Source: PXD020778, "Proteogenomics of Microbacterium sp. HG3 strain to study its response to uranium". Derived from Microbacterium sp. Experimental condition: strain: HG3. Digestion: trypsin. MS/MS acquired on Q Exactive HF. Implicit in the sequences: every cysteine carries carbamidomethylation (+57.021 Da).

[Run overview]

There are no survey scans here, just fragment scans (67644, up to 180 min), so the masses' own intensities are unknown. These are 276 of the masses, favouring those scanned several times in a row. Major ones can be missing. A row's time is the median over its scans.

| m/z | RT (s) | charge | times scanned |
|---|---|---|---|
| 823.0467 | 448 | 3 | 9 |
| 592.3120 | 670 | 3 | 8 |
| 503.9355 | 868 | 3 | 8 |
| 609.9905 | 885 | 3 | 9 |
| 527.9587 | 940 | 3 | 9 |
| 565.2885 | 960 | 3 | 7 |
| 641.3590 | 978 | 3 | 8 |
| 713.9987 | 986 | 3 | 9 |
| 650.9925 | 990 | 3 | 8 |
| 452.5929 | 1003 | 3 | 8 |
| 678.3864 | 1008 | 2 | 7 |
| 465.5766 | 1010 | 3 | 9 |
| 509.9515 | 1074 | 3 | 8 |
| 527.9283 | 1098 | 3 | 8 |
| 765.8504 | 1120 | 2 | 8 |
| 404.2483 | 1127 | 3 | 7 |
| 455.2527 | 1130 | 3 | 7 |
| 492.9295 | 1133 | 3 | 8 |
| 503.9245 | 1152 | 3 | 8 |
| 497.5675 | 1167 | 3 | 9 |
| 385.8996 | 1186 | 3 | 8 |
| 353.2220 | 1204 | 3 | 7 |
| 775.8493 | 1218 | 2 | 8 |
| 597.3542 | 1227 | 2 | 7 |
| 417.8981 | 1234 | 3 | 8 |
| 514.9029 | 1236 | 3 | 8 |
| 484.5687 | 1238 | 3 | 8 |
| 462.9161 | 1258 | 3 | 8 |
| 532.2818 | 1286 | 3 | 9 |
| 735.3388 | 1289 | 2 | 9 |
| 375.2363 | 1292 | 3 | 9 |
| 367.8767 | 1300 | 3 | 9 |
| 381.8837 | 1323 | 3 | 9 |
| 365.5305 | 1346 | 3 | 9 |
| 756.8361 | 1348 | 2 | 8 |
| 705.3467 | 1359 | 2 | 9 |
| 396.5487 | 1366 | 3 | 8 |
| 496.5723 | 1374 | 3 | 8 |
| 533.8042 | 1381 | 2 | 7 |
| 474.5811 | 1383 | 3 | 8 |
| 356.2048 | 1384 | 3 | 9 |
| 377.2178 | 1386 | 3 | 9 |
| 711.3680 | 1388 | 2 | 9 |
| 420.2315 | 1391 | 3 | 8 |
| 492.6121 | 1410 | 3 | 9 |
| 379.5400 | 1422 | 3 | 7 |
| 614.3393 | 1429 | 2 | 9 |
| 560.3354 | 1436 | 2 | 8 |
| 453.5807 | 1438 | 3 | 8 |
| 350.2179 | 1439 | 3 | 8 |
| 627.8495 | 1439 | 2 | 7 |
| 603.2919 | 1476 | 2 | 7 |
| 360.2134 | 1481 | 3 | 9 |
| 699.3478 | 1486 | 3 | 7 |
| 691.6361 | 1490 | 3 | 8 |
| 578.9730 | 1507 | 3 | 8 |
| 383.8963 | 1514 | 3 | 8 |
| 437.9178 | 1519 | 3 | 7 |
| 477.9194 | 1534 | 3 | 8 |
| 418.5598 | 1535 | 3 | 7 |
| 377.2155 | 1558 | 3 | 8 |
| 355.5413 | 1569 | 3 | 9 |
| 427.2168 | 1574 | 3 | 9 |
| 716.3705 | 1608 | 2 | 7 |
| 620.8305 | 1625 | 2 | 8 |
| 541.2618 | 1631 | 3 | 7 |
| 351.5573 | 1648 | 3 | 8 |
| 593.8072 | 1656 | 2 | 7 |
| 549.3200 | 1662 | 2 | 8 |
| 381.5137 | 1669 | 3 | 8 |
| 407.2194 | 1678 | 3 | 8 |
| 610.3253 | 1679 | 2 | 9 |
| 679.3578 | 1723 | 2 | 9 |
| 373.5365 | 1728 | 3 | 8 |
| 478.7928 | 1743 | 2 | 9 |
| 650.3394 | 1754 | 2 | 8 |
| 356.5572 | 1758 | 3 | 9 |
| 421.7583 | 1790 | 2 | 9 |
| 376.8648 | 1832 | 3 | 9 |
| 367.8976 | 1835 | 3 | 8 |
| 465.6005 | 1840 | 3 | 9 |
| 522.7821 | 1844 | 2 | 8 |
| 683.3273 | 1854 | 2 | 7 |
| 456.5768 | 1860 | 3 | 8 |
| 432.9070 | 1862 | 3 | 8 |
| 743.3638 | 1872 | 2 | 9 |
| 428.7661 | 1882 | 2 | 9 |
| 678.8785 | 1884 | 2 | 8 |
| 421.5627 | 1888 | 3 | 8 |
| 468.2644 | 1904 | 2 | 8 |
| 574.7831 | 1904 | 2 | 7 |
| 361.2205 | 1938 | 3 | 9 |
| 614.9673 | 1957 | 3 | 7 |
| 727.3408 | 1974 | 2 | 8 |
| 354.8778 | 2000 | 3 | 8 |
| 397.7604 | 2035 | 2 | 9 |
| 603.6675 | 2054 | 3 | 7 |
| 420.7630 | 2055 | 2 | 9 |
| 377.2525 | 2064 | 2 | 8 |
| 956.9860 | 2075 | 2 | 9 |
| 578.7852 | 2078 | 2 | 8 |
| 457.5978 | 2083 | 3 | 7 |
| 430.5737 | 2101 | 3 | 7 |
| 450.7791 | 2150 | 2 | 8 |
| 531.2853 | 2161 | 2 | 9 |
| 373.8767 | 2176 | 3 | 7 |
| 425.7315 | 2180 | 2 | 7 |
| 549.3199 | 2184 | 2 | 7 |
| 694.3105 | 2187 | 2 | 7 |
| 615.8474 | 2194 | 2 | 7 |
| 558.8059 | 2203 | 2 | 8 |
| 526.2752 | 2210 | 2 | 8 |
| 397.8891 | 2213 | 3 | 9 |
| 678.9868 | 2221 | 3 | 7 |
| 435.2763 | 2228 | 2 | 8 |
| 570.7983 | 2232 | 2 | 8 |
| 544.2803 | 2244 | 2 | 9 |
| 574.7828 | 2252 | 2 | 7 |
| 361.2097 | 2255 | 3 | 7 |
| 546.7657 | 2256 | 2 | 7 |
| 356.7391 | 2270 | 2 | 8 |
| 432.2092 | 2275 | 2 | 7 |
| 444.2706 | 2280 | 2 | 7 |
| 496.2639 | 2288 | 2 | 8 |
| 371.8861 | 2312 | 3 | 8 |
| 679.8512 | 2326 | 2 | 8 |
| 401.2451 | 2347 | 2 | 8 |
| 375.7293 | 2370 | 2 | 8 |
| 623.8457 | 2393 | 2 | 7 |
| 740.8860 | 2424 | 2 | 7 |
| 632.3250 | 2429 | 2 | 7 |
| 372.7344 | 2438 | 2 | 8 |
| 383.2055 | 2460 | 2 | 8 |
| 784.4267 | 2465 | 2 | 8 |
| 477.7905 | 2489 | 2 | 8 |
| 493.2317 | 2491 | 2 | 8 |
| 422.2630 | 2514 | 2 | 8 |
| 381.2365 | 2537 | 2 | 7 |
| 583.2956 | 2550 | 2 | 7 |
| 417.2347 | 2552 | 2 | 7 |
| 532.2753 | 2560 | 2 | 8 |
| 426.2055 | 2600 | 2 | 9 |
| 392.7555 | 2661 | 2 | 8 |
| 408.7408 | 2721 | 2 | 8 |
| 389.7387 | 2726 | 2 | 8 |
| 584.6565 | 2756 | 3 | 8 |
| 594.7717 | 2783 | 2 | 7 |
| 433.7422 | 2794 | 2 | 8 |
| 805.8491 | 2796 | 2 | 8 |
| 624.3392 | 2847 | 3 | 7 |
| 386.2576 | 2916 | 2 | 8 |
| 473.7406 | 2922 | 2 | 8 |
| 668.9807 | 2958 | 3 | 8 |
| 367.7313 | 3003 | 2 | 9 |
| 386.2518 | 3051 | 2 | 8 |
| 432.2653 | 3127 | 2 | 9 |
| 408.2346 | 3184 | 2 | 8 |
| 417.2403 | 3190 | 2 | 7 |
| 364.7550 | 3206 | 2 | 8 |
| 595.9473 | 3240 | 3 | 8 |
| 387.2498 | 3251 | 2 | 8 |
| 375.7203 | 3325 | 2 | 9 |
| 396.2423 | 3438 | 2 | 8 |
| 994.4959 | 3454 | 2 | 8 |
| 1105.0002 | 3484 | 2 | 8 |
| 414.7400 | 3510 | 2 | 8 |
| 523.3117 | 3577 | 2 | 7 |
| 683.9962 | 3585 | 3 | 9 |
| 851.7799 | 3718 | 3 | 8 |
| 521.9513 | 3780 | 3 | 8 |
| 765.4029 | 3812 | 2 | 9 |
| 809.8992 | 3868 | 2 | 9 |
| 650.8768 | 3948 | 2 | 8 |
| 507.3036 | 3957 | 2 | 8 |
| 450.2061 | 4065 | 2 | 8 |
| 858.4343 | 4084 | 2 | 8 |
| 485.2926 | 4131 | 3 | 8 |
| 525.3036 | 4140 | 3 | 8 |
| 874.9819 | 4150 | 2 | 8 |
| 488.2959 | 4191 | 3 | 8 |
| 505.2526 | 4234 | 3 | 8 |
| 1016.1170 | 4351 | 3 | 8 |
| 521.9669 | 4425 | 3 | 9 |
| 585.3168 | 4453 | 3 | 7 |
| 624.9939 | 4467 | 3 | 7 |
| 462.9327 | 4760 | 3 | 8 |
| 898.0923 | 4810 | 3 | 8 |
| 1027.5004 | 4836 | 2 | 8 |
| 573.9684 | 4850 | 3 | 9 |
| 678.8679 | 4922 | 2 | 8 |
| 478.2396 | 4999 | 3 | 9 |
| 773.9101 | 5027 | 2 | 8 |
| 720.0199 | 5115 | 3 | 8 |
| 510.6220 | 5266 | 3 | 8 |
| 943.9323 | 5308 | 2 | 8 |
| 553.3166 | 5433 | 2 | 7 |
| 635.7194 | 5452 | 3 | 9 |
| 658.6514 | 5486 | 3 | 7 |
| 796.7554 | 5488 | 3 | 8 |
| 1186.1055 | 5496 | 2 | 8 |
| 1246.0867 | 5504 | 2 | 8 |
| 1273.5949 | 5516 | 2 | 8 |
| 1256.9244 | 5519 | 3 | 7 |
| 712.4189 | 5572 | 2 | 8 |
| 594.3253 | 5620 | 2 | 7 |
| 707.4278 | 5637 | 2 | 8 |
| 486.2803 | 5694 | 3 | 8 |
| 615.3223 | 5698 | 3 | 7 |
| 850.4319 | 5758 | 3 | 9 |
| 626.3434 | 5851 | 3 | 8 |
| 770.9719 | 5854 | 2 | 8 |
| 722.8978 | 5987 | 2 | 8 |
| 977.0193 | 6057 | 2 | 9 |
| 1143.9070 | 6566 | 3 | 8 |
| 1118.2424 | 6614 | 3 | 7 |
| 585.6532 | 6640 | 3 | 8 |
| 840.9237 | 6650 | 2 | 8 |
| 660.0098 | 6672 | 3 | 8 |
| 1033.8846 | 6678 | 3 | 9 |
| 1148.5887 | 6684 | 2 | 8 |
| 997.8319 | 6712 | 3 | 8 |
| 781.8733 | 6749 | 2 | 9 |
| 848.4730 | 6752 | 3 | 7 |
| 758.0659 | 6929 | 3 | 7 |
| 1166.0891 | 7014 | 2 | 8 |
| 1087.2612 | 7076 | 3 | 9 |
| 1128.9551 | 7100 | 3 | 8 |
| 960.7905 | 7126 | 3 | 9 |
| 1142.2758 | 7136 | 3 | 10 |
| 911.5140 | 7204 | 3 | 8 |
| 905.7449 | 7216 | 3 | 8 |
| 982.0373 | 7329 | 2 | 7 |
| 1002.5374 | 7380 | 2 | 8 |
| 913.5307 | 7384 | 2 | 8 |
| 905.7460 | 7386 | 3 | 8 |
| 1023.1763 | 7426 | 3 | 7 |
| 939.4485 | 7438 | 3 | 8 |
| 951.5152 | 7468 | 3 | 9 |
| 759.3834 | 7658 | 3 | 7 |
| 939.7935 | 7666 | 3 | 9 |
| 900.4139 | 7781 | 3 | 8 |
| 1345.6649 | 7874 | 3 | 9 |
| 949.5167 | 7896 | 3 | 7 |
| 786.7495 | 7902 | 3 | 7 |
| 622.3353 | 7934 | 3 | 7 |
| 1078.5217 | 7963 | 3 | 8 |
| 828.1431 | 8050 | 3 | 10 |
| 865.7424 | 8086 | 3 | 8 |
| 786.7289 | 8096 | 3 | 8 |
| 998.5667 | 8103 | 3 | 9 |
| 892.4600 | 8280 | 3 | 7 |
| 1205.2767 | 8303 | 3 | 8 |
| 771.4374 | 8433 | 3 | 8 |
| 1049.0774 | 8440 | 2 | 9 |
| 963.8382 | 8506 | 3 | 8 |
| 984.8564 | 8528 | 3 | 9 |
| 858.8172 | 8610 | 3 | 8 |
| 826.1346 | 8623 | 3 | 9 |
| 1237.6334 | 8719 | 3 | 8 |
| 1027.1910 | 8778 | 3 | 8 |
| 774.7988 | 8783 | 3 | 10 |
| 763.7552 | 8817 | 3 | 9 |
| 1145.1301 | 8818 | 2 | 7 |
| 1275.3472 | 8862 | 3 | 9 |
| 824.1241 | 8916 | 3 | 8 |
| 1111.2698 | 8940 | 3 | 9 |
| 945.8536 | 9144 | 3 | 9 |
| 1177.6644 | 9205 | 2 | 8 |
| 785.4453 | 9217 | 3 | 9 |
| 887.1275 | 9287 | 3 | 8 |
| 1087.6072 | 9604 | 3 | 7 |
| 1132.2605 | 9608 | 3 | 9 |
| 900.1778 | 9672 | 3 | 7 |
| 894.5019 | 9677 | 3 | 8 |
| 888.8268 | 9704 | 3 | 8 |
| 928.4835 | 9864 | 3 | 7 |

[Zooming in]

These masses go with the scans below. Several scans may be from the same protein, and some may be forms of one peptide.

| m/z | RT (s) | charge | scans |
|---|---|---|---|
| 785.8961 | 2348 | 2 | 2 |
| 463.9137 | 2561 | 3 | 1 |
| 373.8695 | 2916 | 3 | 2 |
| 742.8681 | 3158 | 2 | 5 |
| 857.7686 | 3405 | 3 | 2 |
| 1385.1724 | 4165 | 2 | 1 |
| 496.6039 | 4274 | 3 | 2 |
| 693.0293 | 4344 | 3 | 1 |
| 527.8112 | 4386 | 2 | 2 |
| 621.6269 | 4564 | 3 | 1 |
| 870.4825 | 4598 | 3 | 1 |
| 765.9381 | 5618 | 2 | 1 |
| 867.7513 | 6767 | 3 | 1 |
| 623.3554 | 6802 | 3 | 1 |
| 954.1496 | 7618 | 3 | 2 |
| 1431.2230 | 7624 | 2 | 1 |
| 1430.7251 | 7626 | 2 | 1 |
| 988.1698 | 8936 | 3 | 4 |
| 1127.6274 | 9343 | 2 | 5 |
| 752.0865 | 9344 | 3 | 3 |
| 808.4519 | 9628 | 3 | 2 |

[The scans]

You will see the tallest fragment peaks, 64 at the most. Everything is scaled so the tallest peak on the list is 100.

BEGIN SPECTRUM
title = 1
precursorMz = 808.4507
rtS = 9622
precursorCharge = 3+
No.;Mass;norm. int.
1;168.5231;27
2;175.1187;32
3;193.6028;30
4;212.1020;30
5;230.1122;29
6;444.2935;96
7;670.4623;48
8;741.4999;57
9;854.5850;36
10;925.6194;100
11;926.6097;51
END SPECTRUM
Leading candidate: AGTLPDALVCASDQVAIALIGVLR
Conf.: fairly high
Peak identities: {"y1": 175.1187, "y4": 444.2935, "y6": 670.4623, "y7": 741.4999, "y8": 854.5850, "y9": 925.6194, "b3": 230.1122, "b3-H2O": 212.1020}

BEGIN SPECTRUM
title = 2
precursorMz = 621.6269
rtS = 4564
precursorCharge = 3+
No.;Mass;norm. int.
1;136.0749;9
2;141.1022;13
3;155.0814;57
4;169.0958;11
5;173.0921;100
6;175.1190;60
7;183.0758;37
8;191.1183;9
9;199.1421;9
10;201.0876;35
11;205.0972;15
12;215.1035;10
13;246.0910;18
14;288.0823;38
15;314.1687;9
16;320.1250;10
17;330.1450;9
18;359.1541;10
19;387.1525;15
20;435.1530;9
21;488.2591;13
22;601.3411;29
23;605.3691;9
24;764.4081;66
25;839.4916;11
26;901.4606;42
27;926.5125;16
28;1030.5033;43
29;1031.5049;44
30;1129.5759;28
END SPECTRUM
Leading candidate: EAFGDDVVEHYLNQAR
Conf.: high
Peak identities: {"y1": 175.1190, "y4": 488.2591, "y5": 601.3411, "y6": 764.4081, "y7": 901.4606, "y8": 1030.5033, "y9": 1129.5759, "b2": 201.0876, "b2-H2O": 183.0758, "b3-H2O": 330.1450, "a2": 173.0921, "VV internal": 199.1421, "FG internal": 205.0972, "DV internal": 215.1035, "GDD internal": 288.0823, "DVV internal": 314.1687, "FGD internal": 320.1250, "GDDV internal": 387.1525, "FGDD internal": 435.1530, "Imm-Y": 136.0749, "y8 M+1": 1031.5049}

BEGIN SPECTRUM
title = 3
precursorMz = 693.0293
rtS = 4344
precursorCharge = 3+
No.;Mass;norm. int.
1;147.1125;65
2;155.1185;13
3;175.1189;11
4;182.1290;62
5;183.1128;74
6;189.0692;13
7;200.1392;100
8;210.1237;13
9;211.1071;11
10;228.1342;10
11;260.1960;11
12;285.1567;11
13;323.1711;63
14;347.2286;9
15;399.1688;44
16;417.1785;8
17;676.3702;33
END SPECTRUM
Leading candidate: QVGMVFQRPNPFPTMSIK
Conf.: fairly high
Peak identities: {"y1": 147.1125, "y2": 260.1960, "y3": 347.2286, "y6": 676.3702, "b2": 228.1342, "b3": 285.1567, "b2-H2O": 210.1237, "b2-NH3": 211.1071, "b4-NH3": 399.1688, "a2": 200.1392, "GM internal": 189.0692, "PTMS internal": 417.1785}

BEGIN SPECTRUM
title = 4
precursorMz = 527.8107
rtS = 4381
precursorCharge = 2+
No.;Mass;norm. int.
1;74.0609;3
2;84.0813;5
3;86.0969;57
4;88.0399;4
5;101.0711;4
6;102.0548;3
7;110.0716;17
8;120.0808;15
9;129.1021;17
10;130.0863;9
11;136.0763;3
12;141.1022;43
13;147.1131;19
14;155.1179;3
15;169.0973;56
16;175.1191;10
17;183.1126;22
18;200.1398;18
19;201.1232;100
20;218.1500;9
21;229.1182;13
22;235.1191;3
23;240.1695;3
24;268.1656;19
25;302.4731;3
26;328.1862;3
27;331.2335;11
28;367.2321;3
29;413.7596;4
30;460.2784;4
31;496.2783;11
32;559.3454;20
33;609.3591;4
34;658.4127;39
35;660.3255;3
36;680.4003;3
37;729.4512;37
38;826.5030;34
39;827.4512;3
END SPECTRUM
Leading candidate: DLPAVVELAK
Conf.: high
Peak identities: {"y1": 147.1131, "y2": 218.1500, "y3": 331.2335, "y4": 460.2784, "y5": 559.3454, "y6": 658.4127, "y7": 729.4512, "y8": 826.5030, "y8²⁺": 413.7596, "b2": 229.1182, "b5": 496.2783, "y1-H2O": 129.1021, "y1-NH3": 130.0863, "y2-H2O": 200.1398, "a1": 88.0399, "a2": 201.1232, "PA-CO internal": 141.1022, "PA internal": 169.0973, "PAV internal": 268.1656, "VVE internal": 328.1862, "PAVV internal": 367.2321, "PAVVEL internal": 609.3591, "Imm-K-NH3": 84.0813, "Imm-L/I": 86.0969, "Imm-E": 102.0548}

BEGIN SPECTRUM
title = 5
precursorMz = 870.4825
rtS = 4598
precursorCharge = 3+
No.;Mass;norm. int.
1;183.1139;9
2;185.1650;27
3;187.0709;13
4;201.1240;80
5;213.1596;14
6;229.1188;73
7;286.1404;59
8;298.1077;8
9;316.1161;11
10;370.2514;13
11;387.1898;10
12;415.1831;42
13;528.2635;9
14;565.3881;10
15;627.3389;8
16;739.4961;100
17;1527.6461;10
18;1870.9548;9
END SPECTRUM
Leading candidate: VEGEVLLDGKDLYGPGIDPVLVRR
Conf.: low
Peak identities: {"y6": 739.4961, "y6²⁺": 370.2514, "b2": 229.1188, "b3": 286.1404, "b4": 415.1831, "b6": 627.3389, "b18": 1870.9548, "a2": 201.1240, "a4": 387.1898, "VL-CO internal": 185.1650, "EG internal": 187.0709, "VL internal": 213.1596, "EGE internal": 316.1161}

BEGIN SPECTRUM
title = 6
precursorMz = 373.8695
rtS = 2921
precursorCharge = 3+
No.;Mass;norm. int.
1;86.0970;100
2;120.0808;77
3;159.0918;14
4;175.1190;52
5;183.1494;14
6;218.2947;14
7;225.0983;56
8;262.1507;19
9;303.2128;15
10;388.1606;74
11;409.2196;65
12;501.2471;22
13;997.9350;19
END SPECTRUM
Leading candidate: SHYLPLFSR
Conf.: high
Peak identities: {"y1": 175.1190, "y2": 262.1507, "y3": 409.2196, "b2": 225.0983, "b3": 388.1606, "b4": 501.2471, "Imm-L/I": 86.0970, "Imm-F": 120.0808}

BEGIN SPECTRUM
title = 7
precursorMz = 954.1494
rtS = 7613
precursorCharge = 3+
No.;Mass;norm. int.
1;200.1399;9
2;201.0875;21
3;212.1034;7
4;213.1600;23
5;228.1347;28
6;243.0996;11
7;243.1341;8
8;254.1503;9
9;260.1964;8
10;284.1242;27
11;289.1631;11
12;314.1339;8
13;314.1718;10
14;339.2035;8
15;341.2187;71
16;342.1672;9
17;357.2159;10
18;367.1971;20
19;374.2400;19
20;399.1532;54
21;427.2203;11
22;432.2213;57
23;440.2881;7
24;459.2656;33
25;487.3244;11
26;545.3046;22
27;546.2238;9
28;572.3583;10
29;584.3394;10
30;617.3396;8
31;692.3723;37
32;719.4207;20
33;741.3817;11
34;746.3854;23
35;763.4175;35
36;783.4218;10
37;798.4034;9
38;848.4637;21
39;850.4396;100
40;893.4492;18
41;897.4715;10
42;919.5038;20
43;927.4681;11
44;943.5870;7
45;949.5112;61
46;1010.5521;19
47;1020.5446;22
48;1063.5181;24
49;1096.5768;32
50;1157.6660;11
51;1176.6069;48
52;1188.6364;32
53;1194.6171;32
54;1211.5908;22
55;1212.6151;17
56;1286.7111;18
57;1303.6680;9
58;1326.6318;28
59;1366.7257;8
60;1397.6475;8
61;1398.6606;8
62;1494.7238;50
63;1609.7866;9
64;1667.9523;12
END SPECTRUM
Leading candidate: IVQVGSPSEIIENPADDFVSAFIGAER
Conf.: high
Peak identities: {"y4": 432.2213, "y5": 545.3046, "y6": 692.3723, "y7": 763.4175, "y8": 850.4396, "y9": 949.5112, "y10": 1096.5768, "y11": 1211.5908, "y12": 1326.6318, "y14": 1494.7238, "b2": 213.1600, "b3": 341.2187, "b4": 440.2881, "b6": 584.3394, "b9": 897.4715, "b10": 1010.5521, "b13": 1366.7257, "y7-NH3": 746.3854, "VQ-CO internal": 200.1399, "AE internal": 201.0875, "NP internal": 212.1034, "VQ internal": 228.1347, "EI internal": 243.1341, "PAD internal": 284.1242, "PSE internal": 314.1339, "PADD internal": 399.1532, "PSEI internal": 427.2203, "PADDF internal": 546.2238}

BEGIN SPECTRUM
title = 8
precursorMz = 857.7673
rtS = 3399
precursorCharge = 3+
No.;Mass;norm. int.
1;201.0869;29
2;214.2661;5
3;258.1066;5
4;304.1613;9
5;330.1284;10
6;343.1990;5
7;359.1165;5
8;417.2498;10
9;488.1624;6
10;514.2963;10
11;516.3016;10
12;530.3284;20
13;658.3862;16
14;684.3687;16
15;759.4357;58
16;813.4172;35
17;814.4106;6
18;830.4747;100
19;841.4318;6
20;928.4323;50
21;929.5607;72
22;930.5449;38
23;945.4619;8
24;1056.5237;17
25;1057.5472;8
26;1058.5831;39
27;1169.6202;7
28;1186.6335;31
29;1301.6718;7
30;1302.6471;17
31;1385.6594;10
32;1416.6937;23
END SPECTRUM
Leading candidate: AEEVRVEDKVDDQEVATQLLER
Conf.: high
Peak identities: {"y2": 304.1613, "y3": 417.2498, "y4": 530.3284, "y5": 658.3862, "y6": 759.4357, "y7": 830.4747, "y9": 1058.5831, "y10": 1186.6335, "y11": 1301.6718, "y12": 1416.6937, "b2": 201.0869, "b3": 330.1284, "b6": 684.3687, "b7": 813.4172, "b8": 928.4323, "b9": 1056.5237, "b12": 1385.6594, "y10-NH3": 1169.6202, "QE internal": 258.1066, "DKV internal": 343.1990, "DDQ internal": 359.1165, "DDQE internal": 488.1624}

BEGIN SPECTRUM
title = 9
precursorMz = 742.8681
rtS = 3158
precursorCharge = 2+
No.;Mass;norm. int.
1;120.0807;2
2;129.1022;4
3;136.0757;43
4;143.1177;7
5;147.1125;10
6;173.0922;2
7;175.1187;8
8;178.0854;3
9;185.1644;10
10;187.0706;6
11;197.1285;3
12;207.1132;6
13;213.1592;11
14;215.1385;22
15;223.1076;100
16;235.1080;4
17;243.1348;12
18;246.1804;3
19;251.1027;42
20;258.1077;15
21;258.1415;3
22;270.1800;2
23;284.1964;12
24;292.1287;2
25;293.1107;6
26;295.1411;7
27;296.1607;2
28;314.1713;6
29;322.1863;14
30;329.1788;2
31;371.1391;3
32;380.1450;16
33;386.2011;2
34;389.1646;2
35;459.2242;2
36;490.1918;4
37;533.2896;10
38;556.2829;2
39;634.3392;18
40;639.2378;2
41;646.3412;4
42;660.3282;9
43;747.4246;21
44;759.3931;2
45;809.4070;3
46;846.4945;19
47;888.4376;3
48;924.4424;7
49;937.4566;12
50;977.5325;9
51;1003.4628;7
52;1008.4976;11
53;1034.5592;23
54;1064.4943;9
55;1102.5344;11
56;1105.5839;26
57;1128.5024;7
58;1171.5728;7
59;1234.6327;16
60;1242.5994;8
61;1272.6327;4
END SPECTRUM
Leading candidate: SYEAGMVLTGTEVK
Conf.: high
Peak identities: {"y1": 147.1125, "y2": 246.1804, "y5": 533.2896, "y6": 634.3392, "y7": 747.4246, "y8": 846.4945, "y9": 977.5325, "y10": 1034.5592, "y11": 1105.5839, "y12": 1234.6327, "b2": 251.1027, "b3": 380.1450, "b6": 639.2378, "y1-H2O": 129.1022, "b5-H2O": 490.1918, "a2": 223.1076, "VL-CO internal": 185.1644, "LT-H2O internal": 197.1285, "VL internal": 213.1592, "LT internal": 215.1385, "EAG internal": 258.1077, "YE internal": 293.1107, "TGTE internal": 389.1646, "Imm-Y": 136.0757}
Likely co-fragmented peptide: ELAYAYQLEEQK (2+, m/z 742.87): b2 243.1348, b3 314.1713, y5 646.3412, y7 937.4566, y8 1008.4976, y10 1242.5994

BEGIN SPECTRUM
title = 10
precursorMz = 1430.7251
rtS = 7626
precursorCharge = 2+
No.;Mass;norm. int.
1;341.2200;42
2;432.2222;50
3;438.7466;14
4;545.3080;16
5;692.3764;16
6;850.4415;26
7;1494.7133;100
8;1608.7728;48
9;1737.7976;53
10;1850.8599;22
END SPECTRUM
The same neutral mass as scan 7, in a different charge state and at about the same time. Shared peaks include scan 7's b3, y4, y5, y6, y8 and y14.
Leading candidate: IVQVGSPSEIIENPADDFVSAFIGAER
Conf.: fairly high
Peak identities: {"y4": 432.2222, "y5": 545.3080, "y6": 692.3764, "y8": 850.4415, "y14": 1494.7133, "y15": 1608.7728, "y16": 1737.7976, "b3": 341.2200}

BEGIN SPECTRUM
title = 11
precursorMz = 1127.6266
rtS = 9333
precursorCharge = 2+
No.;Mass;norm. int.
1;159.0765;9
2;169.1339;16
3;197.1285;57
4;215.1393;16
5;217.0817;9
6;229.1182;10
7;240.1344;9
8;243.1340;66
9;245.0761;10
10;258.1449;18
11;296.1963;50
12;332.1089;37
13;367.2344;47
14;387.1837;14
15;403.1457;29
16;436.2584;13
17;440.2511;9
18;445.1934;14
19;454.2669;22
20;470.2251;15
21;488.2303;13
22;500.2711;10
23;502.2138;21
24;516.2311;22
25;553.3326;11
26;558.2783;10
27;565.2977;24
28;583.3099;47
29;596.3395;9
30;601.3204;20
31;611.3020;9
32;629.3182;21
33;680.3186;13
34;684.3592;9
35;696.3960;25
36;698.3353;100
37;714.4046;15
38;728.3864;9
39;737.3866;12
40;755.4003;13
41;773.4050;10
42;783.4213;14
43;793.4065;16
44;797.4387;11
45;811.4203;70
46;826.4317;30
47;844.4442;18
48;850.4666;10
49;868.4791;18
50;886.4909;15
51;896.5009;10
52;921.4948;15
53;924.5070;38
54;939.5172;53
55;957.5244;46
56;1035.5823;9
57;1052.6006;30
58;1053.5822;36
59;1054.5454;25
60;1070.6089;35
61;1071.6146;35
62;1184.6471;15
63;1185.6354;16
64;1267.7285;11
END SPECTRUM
Leading candidate: LSGLETITAAIPVVASEDLIEI
Conf.: fairly high
Peak identities: {"y11": 1184.6471, "b3": 258.1449, "b5": 500.2711, "b6": 601.3204, "b7": 714.4046, "b9": 886.4909, "b10": 957.5244, "b11": 1070.6089, "y2-H2O": 243.1340, "b3-H2O": 240.1344, "b6-H2O": 583.3099, "b7-H2O": 696.3960, "b8-H2O": 797.4387, "b9-H2O": 868.4791, "b10-H2O": 939.5172, "b11-H2O": 1052.6006, "PVV internal": 296.1963, "SED internal": 332.1089, "PVVA internal": 367.2344, "ASED internal": 403.1457, "SEDL internal": 445.1934, "PVVAS internal": 454.2669, "b11 M+1": 1071.6146}

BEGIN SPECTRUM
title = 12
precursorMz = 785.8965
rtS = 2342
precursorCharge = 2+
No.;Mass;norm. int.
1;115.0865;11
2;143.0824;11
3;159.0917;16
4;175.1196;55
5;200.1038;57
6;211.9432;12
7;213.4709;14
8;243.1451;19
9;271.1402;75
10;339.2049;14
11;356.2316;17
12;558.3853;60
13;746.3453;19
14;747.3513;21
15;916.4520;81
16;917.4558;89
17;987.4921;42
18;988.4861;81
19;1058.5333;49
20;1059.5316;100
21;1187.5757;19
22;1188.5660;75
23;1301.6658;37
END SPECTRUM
Leading candidate: AAGALEAAGLEEQNAR
Conf.: high
Peak identities: {"y1": 175.1196, "y6": 746.3453, "y8": 916.4520, "y9": 987.4921, "y10": 1058.5333, "y11": 1187.5757, "b2": 143.0824, "b3": 200.1038, "b4": 271.1402, "a2": 115.0865, "a4": 243.1451, "y8 M+1": 917.4558}

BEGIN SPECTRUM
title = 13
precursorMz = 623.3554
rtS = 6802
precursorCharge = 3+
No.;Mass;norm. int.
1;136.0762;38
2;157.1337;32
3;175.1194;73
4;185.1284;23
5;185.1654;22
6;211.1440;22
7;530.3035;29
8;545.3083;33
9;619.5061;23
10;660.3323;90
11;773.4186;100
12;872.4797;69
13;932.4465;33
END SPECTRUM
Leading candidate: AALAAGLITDVVLDEGLAR
Conf.: fairly high
Peak identities: {"y1": 175.1194, "y5": 545.3083, "y6": 660.3323, "y7": 773.4186, "y8": 872.4797, "AL-CO internal": 157.1337, "AL internal": 185.1284}

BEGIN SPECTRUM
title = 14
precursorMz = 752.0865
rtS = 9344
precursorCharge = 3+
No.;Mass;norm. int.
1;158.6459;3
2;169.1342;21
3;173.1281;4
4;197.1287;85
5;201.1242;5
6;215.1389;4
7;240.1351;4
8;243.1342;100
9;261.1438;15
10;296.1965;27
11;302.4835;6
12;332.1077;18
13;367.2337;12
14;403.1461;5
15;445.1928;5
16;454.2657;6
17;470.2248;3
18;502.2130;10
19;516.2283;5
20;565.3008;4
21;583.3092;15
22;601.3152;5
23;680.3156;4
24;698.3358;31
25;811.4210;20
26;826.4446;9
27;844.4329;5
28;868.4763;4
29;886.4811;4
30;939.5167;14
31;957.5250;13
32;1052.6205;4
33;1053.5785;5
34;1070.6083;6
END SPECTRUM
Same neutral mass as scan 11, at another charge and at about the same time. The peaks in common include scan 11's b6, b9, b10 and b11.
Leading candidate: LSGLETITAAIPVVASEDLIEI
Conf.: fairly high
Peak identities: {"y2": 261.1438, "b2": 201.1242, "b6": 601.3152, "b9": 886.4811, "b10": 957.5250, "b11": 1070.6083, "y2-H2O": 243.1342, "b3-H2O": 240.1351, "b6-H2O": 583.3092, "b9-H2O": 868.4763, "b10-H2O": 939.5167, "a2": 173.1281, "PVV internal": 296.1965, "SED internal": 332.1077, "PVVA internal": 367.2337, "ASED internal": 403.1461, "SEDL internal": 445.1928, "PVVAS internal": 454.2657}

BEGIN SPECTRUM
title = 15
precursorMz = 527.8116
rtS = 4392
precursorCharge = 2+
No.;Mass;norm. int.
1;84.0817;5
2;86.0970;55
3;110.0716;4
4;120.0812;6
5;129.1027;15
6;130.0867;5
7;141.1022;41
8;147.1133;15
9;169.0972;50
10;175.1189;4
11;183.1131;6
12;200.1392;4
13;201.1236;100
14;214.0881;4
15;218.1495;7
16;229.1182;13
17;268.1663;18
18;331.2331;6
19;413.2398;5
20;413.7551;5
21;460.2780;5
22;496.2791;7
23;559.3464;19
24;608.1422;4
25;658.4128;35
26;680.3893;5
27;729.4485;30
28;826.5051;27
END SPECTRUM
Same precursor as scan 4 and at about the same time. Recurring here: that scan's y2, y3, y4, y5, y6, y7, y8 and y8²⁺.
Leading candidate: DLPAVVELAK
Conf.: high
Peak identities: {"y1": 147.1133, "y2": 218.1495, "y3": 331.2331, "y4": 460.2780, "y5": 559.3464, "y6": 658.4128, "y7": 729.4485, "y8": 826.5051, "y8²⁺": 413.7551, "b2": 229.1182, "b5": 496.2791, "y1-H2O": 129.1027, "y1-NH3": 130.0867, "y2-H2O": 200.1392, "a2": 201.1236, "PA-CO internal": 141.1022, "PA internal": 169.0972, "PAV internal": 268.1663, "VELA internal": 413.2398, "Imm-K-NH3": 84.0817, "Imm-L/I": 86.0970}

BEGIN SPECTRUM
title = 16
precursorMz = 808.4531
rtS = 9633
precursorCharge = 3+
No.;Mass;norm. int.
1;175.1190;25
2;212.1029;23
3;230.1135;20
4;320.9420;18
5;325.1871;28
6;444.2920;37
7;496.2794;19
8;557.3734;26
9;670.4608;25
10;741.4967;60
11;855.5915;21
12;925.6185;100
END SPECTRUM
The same precursor as scan 1 and at about the same time. Recurring here: scan 1's b3, y1, y4, y6, y7 and y9.
Leading candidate: AGTLPDALVCASDQVAIALIGVLR
Conf.: fairly high
Peak identities: {"y1": 175.1190, "y4": 444.2920, "y5": 557.3734, "y6": 670.4608, "y7": 741.4967, "y9": 925.6185, "b3": 230.1135, "b3-H2O": 212.1029, "b4-H2O": 325.1871, "PDALV internal": 496.2794}

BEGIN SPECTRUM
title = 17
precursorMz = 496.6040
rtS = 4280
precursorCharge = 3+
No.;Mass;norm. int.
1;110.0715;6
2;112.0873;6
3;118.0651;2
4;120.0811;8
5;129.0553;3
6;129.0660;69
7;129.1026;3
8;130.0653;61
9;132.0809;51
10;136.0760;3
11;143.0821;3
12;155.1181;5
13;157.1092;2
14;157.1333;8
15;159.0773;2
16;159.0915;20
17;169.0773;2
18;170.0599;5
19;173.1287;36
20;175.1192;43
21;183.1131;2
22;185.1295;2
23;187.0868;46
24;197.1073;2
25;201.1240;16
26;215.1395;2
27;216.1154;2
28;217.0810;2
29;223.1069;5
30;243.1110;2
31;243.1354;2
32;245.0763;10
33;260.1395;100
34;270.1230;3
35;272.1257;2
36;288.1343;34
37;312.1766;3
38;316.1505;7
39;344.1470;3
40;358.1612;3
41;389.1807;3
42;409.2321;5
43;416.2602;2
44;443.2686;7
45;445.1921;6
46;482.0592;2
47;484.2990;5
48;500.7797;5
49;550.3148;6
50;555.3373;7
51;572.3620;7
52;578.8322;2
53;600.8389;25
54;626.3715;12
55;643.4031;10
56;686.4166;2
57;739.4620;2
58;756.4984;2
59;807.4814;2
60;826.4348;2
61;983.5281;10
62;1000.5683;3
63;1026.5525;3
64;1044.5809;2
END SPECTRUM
Leading candidate: TWTVDELAAAVRR
Conf.: high
Peak identities: {"y1": 175.1192, "y5": 572.3620, "y6": 643.4031, "y8²⁺": 443.2686, "y9": 1000.5683, "y9²⁺": 500.7797, "y10²⁺": 550.3148, "y11²⁺": 600.8389, "b2": 288.1343, "b3": 389.1807, "y1-H2O": 157.1092, "y4-NH3": 484.2990, "y5-NH3": 555.3373, "y6-NH3": 626.3715, "y7-NH3": 739.4620, "y9-NH3": 983.5281, "b2-H2O": 270.1230, "a2": 260.1395, "AA internal": 143.0821, "LA-CO internal": 157.1333, "TV-CO internal": 173.1287, "TV-H2O internal": 183.1131, "LA internal": 185.1295, "TV internal": 201.1240, "EL-CO internal": 215.1395, "DE-CO internal": 217.0810, "EL internal": 243.1354, "DE internal": 245.0763, "TVD internal": 316.1505, "VDE internal": 344.1470, "DEL internal": 358.1612, "TVDE internal": 445.1921, "Imm-R-NH3": 112.0873, "Imm-W": 159.0915}

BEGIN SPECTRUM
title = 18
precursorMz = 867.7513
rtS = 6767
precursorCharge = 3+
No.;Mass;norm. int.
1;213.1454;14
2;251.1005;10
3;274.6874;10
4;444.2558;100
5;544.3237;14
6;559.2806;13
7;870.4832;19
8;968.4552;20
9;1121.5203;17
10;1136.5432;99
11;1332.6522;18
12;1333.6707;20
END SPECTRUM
Leading candidate: FGSAFGAQVQ[Deamidated]QFPVPAFFDDPATR
Conf.: very low
Other contenders: FGSAFGAQ[Deamidated]VQQFPVPAFFDDPATR (very low); FGSAFGAQVQQ[Deamidated]FPVPAFFDDPATR (very low); FGSAFGAQVQQFPVPAFFDDPATR selected as M+1 (very low)
Peak identities for the leading candidate: {"y4": 444.2558, "y5": 559.2806, "y8": 968.4552, "y10": 1136.5432, "y12": 1332.6522}

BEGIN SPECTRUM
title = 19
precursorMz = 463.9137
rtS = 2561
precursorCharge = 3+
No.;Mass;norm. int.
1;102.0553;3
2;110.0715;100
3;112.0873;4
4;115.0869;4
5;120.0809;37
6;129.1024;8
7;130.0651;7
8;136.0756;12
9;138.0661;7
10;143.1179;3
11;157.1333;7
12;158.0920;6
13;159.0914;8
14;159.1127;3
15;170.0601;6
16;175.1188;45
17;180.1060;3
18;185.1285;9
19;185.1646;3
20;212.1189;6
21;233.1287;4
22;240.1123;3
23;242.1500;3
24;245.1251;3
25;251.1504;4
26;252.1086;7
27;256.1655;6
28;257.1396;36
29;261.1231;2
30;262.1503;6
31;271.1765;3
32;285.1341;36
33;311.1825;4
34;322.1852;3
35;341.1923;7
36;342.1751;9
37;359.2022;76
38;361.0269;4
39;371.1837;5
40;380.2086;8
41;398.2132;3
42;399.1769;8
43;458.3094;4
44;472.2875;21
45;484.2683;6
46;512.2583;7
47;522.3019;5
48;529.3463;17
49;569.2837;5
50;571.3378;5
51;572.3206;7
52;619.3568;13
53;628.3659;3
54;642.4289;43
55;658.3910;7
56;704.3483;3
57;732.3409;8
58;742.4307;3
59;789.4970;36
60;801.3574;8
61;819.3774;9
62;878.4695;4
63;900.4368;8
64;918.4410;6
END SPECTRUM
Leading candidate: FGGHIGYSVIPSR
Conf.: high
Peak identities: {"y1": 175.1188, "y2": 262.1503, "y3": 359.2022, "y3²⁺": 180.1060, "y4": 472.2875, "y6": 658.3910, "y8": 878.4695, "b4": 399.1769, "b5": 512.2583, "b6": 569.2837, "b7": 732.3409, "b8": 819.3774, "b9": 918.4410, "y1-NH3": 158.0920, "y2-NH3": 245.1251, "y3-H2O": 341.1923, "y3-NH3": 342.1751, "b8-H2O": 801.3574, "b9-H2O": 900.4368, "a4": 371.1837, "a5": 484.2683, "a7": 704.3483, "HI internal": 251.1504, "GGH internal": 252.1086, "Imm-H": 110.0715, "Imm-R-NH3": 112.0873, "Imm-F": 120.0809, "Imm-Y": 136.0756}
Likely co-fragmented peptide: HFIAGLLR (2+, m/z 463.78): b2 285.1341, y4 458.3094, y5 529.3463, y6 642.4289, y7 789.4970

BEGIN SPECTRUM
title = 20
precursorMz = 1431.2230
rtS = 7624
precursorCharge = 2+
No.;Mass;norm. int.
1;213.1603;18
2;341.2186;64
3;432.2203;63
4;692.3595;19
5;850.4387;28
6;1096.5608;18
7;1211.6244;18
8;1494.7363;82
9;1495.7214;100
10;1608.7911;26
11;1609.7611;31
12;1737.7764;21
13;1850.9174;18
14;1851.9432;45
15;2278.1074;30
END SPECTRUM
Leading candidate: IVQVGSPSEIIENPADDFVSAFIGAER selected as M+1
Conf.: medium
Other contenders: IVQVGSPSEIIEN[Deamidated]PADDFVSAFIGAER (very low)
Peak identities for the leading candidate: {"y4": 432.2203, "y6": 692.3595, "y8": 850.4387, "y10": 1096.5608, "y11": 1211.6244, "y14": 1494.7363, "y15": 1608.7911, "y16": 1737.7764, "y17": 1850.9174, "b2": 213.1603, "b3": 341.2186}

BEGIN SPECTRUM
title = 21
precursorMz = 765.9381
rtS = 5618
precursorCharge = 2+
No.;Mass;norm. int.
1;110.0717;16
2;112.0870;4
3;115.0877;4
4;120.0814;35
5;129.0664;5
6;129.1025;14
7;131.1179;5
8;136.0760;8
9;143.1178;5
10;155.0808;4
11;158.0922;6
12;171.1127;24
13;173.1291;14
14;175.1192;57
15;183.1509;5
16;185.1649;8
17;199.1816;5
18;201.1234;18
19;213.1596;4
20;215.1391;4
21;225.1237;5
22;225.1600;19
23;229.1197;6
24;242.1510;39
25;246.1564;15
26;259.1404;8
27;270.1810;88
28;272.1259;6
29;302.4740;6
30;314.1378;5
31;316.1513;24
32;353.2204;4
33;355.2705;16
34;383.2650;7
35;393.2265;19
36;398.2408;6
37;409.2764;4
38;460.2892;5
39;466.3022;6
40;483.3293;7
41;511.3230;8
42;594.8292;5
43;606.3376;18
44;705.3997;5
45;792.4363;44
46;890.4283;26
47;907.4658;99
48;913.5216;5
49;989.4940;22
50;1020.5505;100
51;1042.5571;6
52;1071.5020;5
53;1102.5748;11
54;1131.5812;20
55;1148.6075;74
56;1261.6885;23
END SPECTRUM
Leading candidate: LGVLQIDSVNVFAR
Conf.: high
Peak identities: {"y1": 175.1192, "y2": 246.1564, "y3": 393.2265, "y5": 606.3376, "y6": 705.3997, "y7": 792.4363, "y8": 907.4658, "y9": 1020.5505, "y10": 1148.6075, "y11": 1261.6885, "b2": 171.1127, "b3": 270.1810, "b4": 383.2650, "b5": 511.3230, "y1-NH3": 158.0922, "y8-NH3": 890.4283, "y10-NH3": 1131.5812, "a2": 143.1178, "a4": 355.2705, "a5": 483.3293, "VL-CO internal": 185.1649, "ID-CO internal": 201.1234, "VL internal": 213.1596, "ID internal": 229.1197, "LQ internal": 242.1510, "IDS internal": 316.1513, "GVLQ internal": 398.2408, "Imm-R-NH3": 112.0870, "Imm-F": 120.0814}

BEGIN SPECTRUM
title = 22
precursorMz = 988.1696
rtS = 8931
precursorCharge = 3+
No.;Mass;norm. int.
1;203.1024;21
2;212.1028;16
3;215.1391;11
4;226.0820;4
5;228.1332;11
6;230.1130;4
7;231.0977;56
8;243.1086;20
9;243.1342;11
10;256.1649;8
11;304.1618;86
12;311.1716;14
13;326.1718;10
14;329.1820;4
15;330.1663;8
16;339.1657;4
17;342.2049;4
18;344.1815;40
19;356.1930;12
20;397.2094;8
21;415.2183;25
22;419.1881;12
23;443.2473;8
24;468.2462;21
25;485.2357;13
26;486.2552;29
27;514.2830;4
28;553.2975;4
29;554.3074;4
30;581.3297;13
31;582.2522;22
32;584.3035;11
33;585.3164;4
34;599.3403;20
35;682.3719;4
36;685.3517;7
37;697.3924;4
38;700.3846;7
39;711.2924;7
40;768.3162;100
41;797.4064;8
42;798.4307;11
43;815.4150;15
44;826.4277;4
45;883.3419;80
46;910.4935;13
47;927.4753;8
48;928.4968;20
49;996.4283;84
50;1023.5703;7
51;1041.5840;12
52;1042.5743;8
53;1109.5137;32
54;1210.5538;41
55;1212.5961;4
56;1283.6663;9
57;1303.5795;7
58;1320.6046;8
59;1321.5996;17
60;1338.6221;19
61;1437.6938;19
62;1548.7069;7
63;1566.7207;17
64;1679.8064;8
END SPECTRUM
Leading candidate: TELAALTDLINQLEVQTLLDGEYDER
Conf.: high
Peak identities: {"y2": 304.1618, "y3": 419.1881, "y4": 582.2522, "y5": 711.2924, "y6": 768.3162, "y7": 883.3419, "y8": 996.4283, "y9": 1109.5137, "y10": 1210.5538, "y11": 1338.6221, "y12": 1437.6938, "y13": 1566.7207, "y14": 1679.8064, "b2": 231.0977, "b3": 344.1815, "b4": 415.2183, "b5": 486.2552, "b6": 599.3403, "b7": 700.3846, "b8": 815.4150, "b9": 928.4968, "b10": 1041.5840, "y11-H2O": 1320.6046, "y11-NH3": 1321.5996, "y13-H2O": 1548.7069, "b3-H2O": 326.1718, "b4-H2O": 397.2094, "b5-H2O": 468.2462, "b6-H2O": 581.3297, "b7-H2O": 682.3719, "b8-H2O": 797.4064, "b9-H2O": 910.4935, "b10-H2O": 1023.5703, "a2": 203.1024, "QT-H2O internal": 212.1028, "LT internal": 215.1391, "IN internal": 228.1332, "QT internal": 230.1130, "NQ internal": 243.1086, "EL internal": 243.1342, "LAA internal": 256.1649, "VQT-H2O internal": 311.1716, "VQT internal": 329.1820, "LTD internal": 330.1663, "DLI internal": 342.2049, "INQ internal": 356.1930, "LTDL internal": 443.2473, "NQLE internal": 485.2357}

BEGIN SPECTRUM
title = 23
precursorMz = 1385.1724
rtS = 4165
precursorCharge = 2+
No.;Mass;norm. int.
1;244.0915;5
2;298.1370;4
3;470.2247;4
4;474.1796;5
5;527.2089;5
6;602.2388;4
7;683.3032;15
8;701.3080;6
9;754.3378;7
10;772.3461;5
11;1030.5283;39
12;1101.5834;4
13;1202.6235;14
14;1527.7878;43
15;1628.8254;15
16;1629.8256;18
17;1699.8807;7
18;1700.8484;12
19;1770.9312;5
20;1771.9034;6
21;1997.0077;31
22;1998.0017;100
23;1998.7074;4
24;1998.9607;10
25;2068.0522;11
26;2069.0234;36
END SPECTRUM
Leading candidate: GADETAGVAPEAATPEVTAPQGPVTFER selected as M+1
Conf.: fairly high
Peak identities: {"y9": 1030.5283, "y10": 1101.5834, "y11": 1202.6235, "y14": 1527.7878, "y15": 1628.8254, "y16": 1699.8807, "y17": 1770.9312, "y19": 1997.0077, "y20": 2068.0522, "b3": 244.0915, "b5": 474.1796, "b7": 602.2388, "b8": 701.3080, "b9": 772.3461, "b6-H2O": 527.2089, "b8-H2O": 683.3032, "b9-H2O": 754.3378, "PEAAT internal": 470.2247, "y15 M+1": 1629.8256, "y19 M+1": 1998.0017}

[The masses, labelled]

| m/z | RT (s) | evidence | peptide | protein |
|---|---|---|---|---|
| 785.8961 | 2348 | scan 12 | AAGALEAAGLEEQNAR | - |
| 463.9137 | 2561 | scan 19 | FGGHIGYSVIPSR | - |
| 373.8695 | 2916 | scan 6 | SHYLPLFSR | Winged helix DNA-binding domain-containing protein (A0ACD4B2U4) |
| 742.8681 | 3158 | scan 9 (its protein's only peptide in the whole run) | SYEAGMVLTGTEVK | smpB (rests on one peptide) |
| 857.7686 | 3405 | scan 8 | AEEVRVEDKVDDQEVATQLLER | - |
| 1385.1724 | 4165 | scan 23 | GADETAGVAPEAATPEVTAPQGPVTFER selected as M+1 | - |
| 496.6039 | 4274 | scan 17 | TWTVDELAAAVRR | - |
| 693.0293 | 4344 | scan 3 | QVGMVFQRPNPFPTMSIK | pstB |
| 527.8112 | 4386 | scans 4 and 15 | DLPAVVELAK | - |
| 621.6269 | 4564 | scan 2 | EAFGDDVVEHYLNQAR | - |
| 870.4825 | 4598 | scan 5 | VEGEVLLDGKDLYGPGIDPVLVRR (uncertain) | pstB, if the peptide is right |
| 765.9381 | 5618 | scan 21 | LGVLQIDSVNVFAR | Winged helix DNA-binding domain-containing protein (A0ACD4B2U4) |
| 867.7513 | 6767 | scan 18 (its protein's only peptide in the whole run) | FGSAFGAQVQ[Deamidated]QFPVPAFFDDPATR (only a guess) | Sugar-binding transcriptional regulator (A0ACD4B1F1), if the peptide is right (rests on one peptide) |
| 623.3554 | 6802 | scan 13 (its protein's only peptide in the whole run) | AALAAGLITDVVLDEGLAR | Sugar-binding transcriptional regulator (A0ACD4B1F1) (rests on one peptide) |
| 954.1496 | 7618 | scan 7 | IVQVGSPSEIIENPADDFVSAFIGAER | - |
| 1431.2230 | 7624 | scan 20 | IVQVGSPSEIIENPADDFVSAFIGAER selected as M+1 (uncertain) | - |
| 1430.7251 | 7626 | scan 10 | IVQVGSPSEIIENPADDFVSAFIGAER | - |
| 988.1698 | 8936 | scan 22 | TELAALTDLINQLEVQTLLDGEYDER | - |
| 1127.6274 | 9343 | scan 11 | LSGLETITAAIPVVASEDLIEI | - |
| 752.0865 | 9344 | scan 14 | LSGLETITAAIPVVASEDLIEI | - |
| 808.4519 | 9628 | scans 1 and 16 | AGTLPDALVCASDQVAIALIGVLR | - |

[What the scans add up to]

- Scans 6 and 21: 2 peptides of Winged helix DNA-binding domain-containing protein (NMQ05_12155, A0ACD4B2U4, Microbacterium maritypicum). These scans cover residues 40-62 of its 421 residues.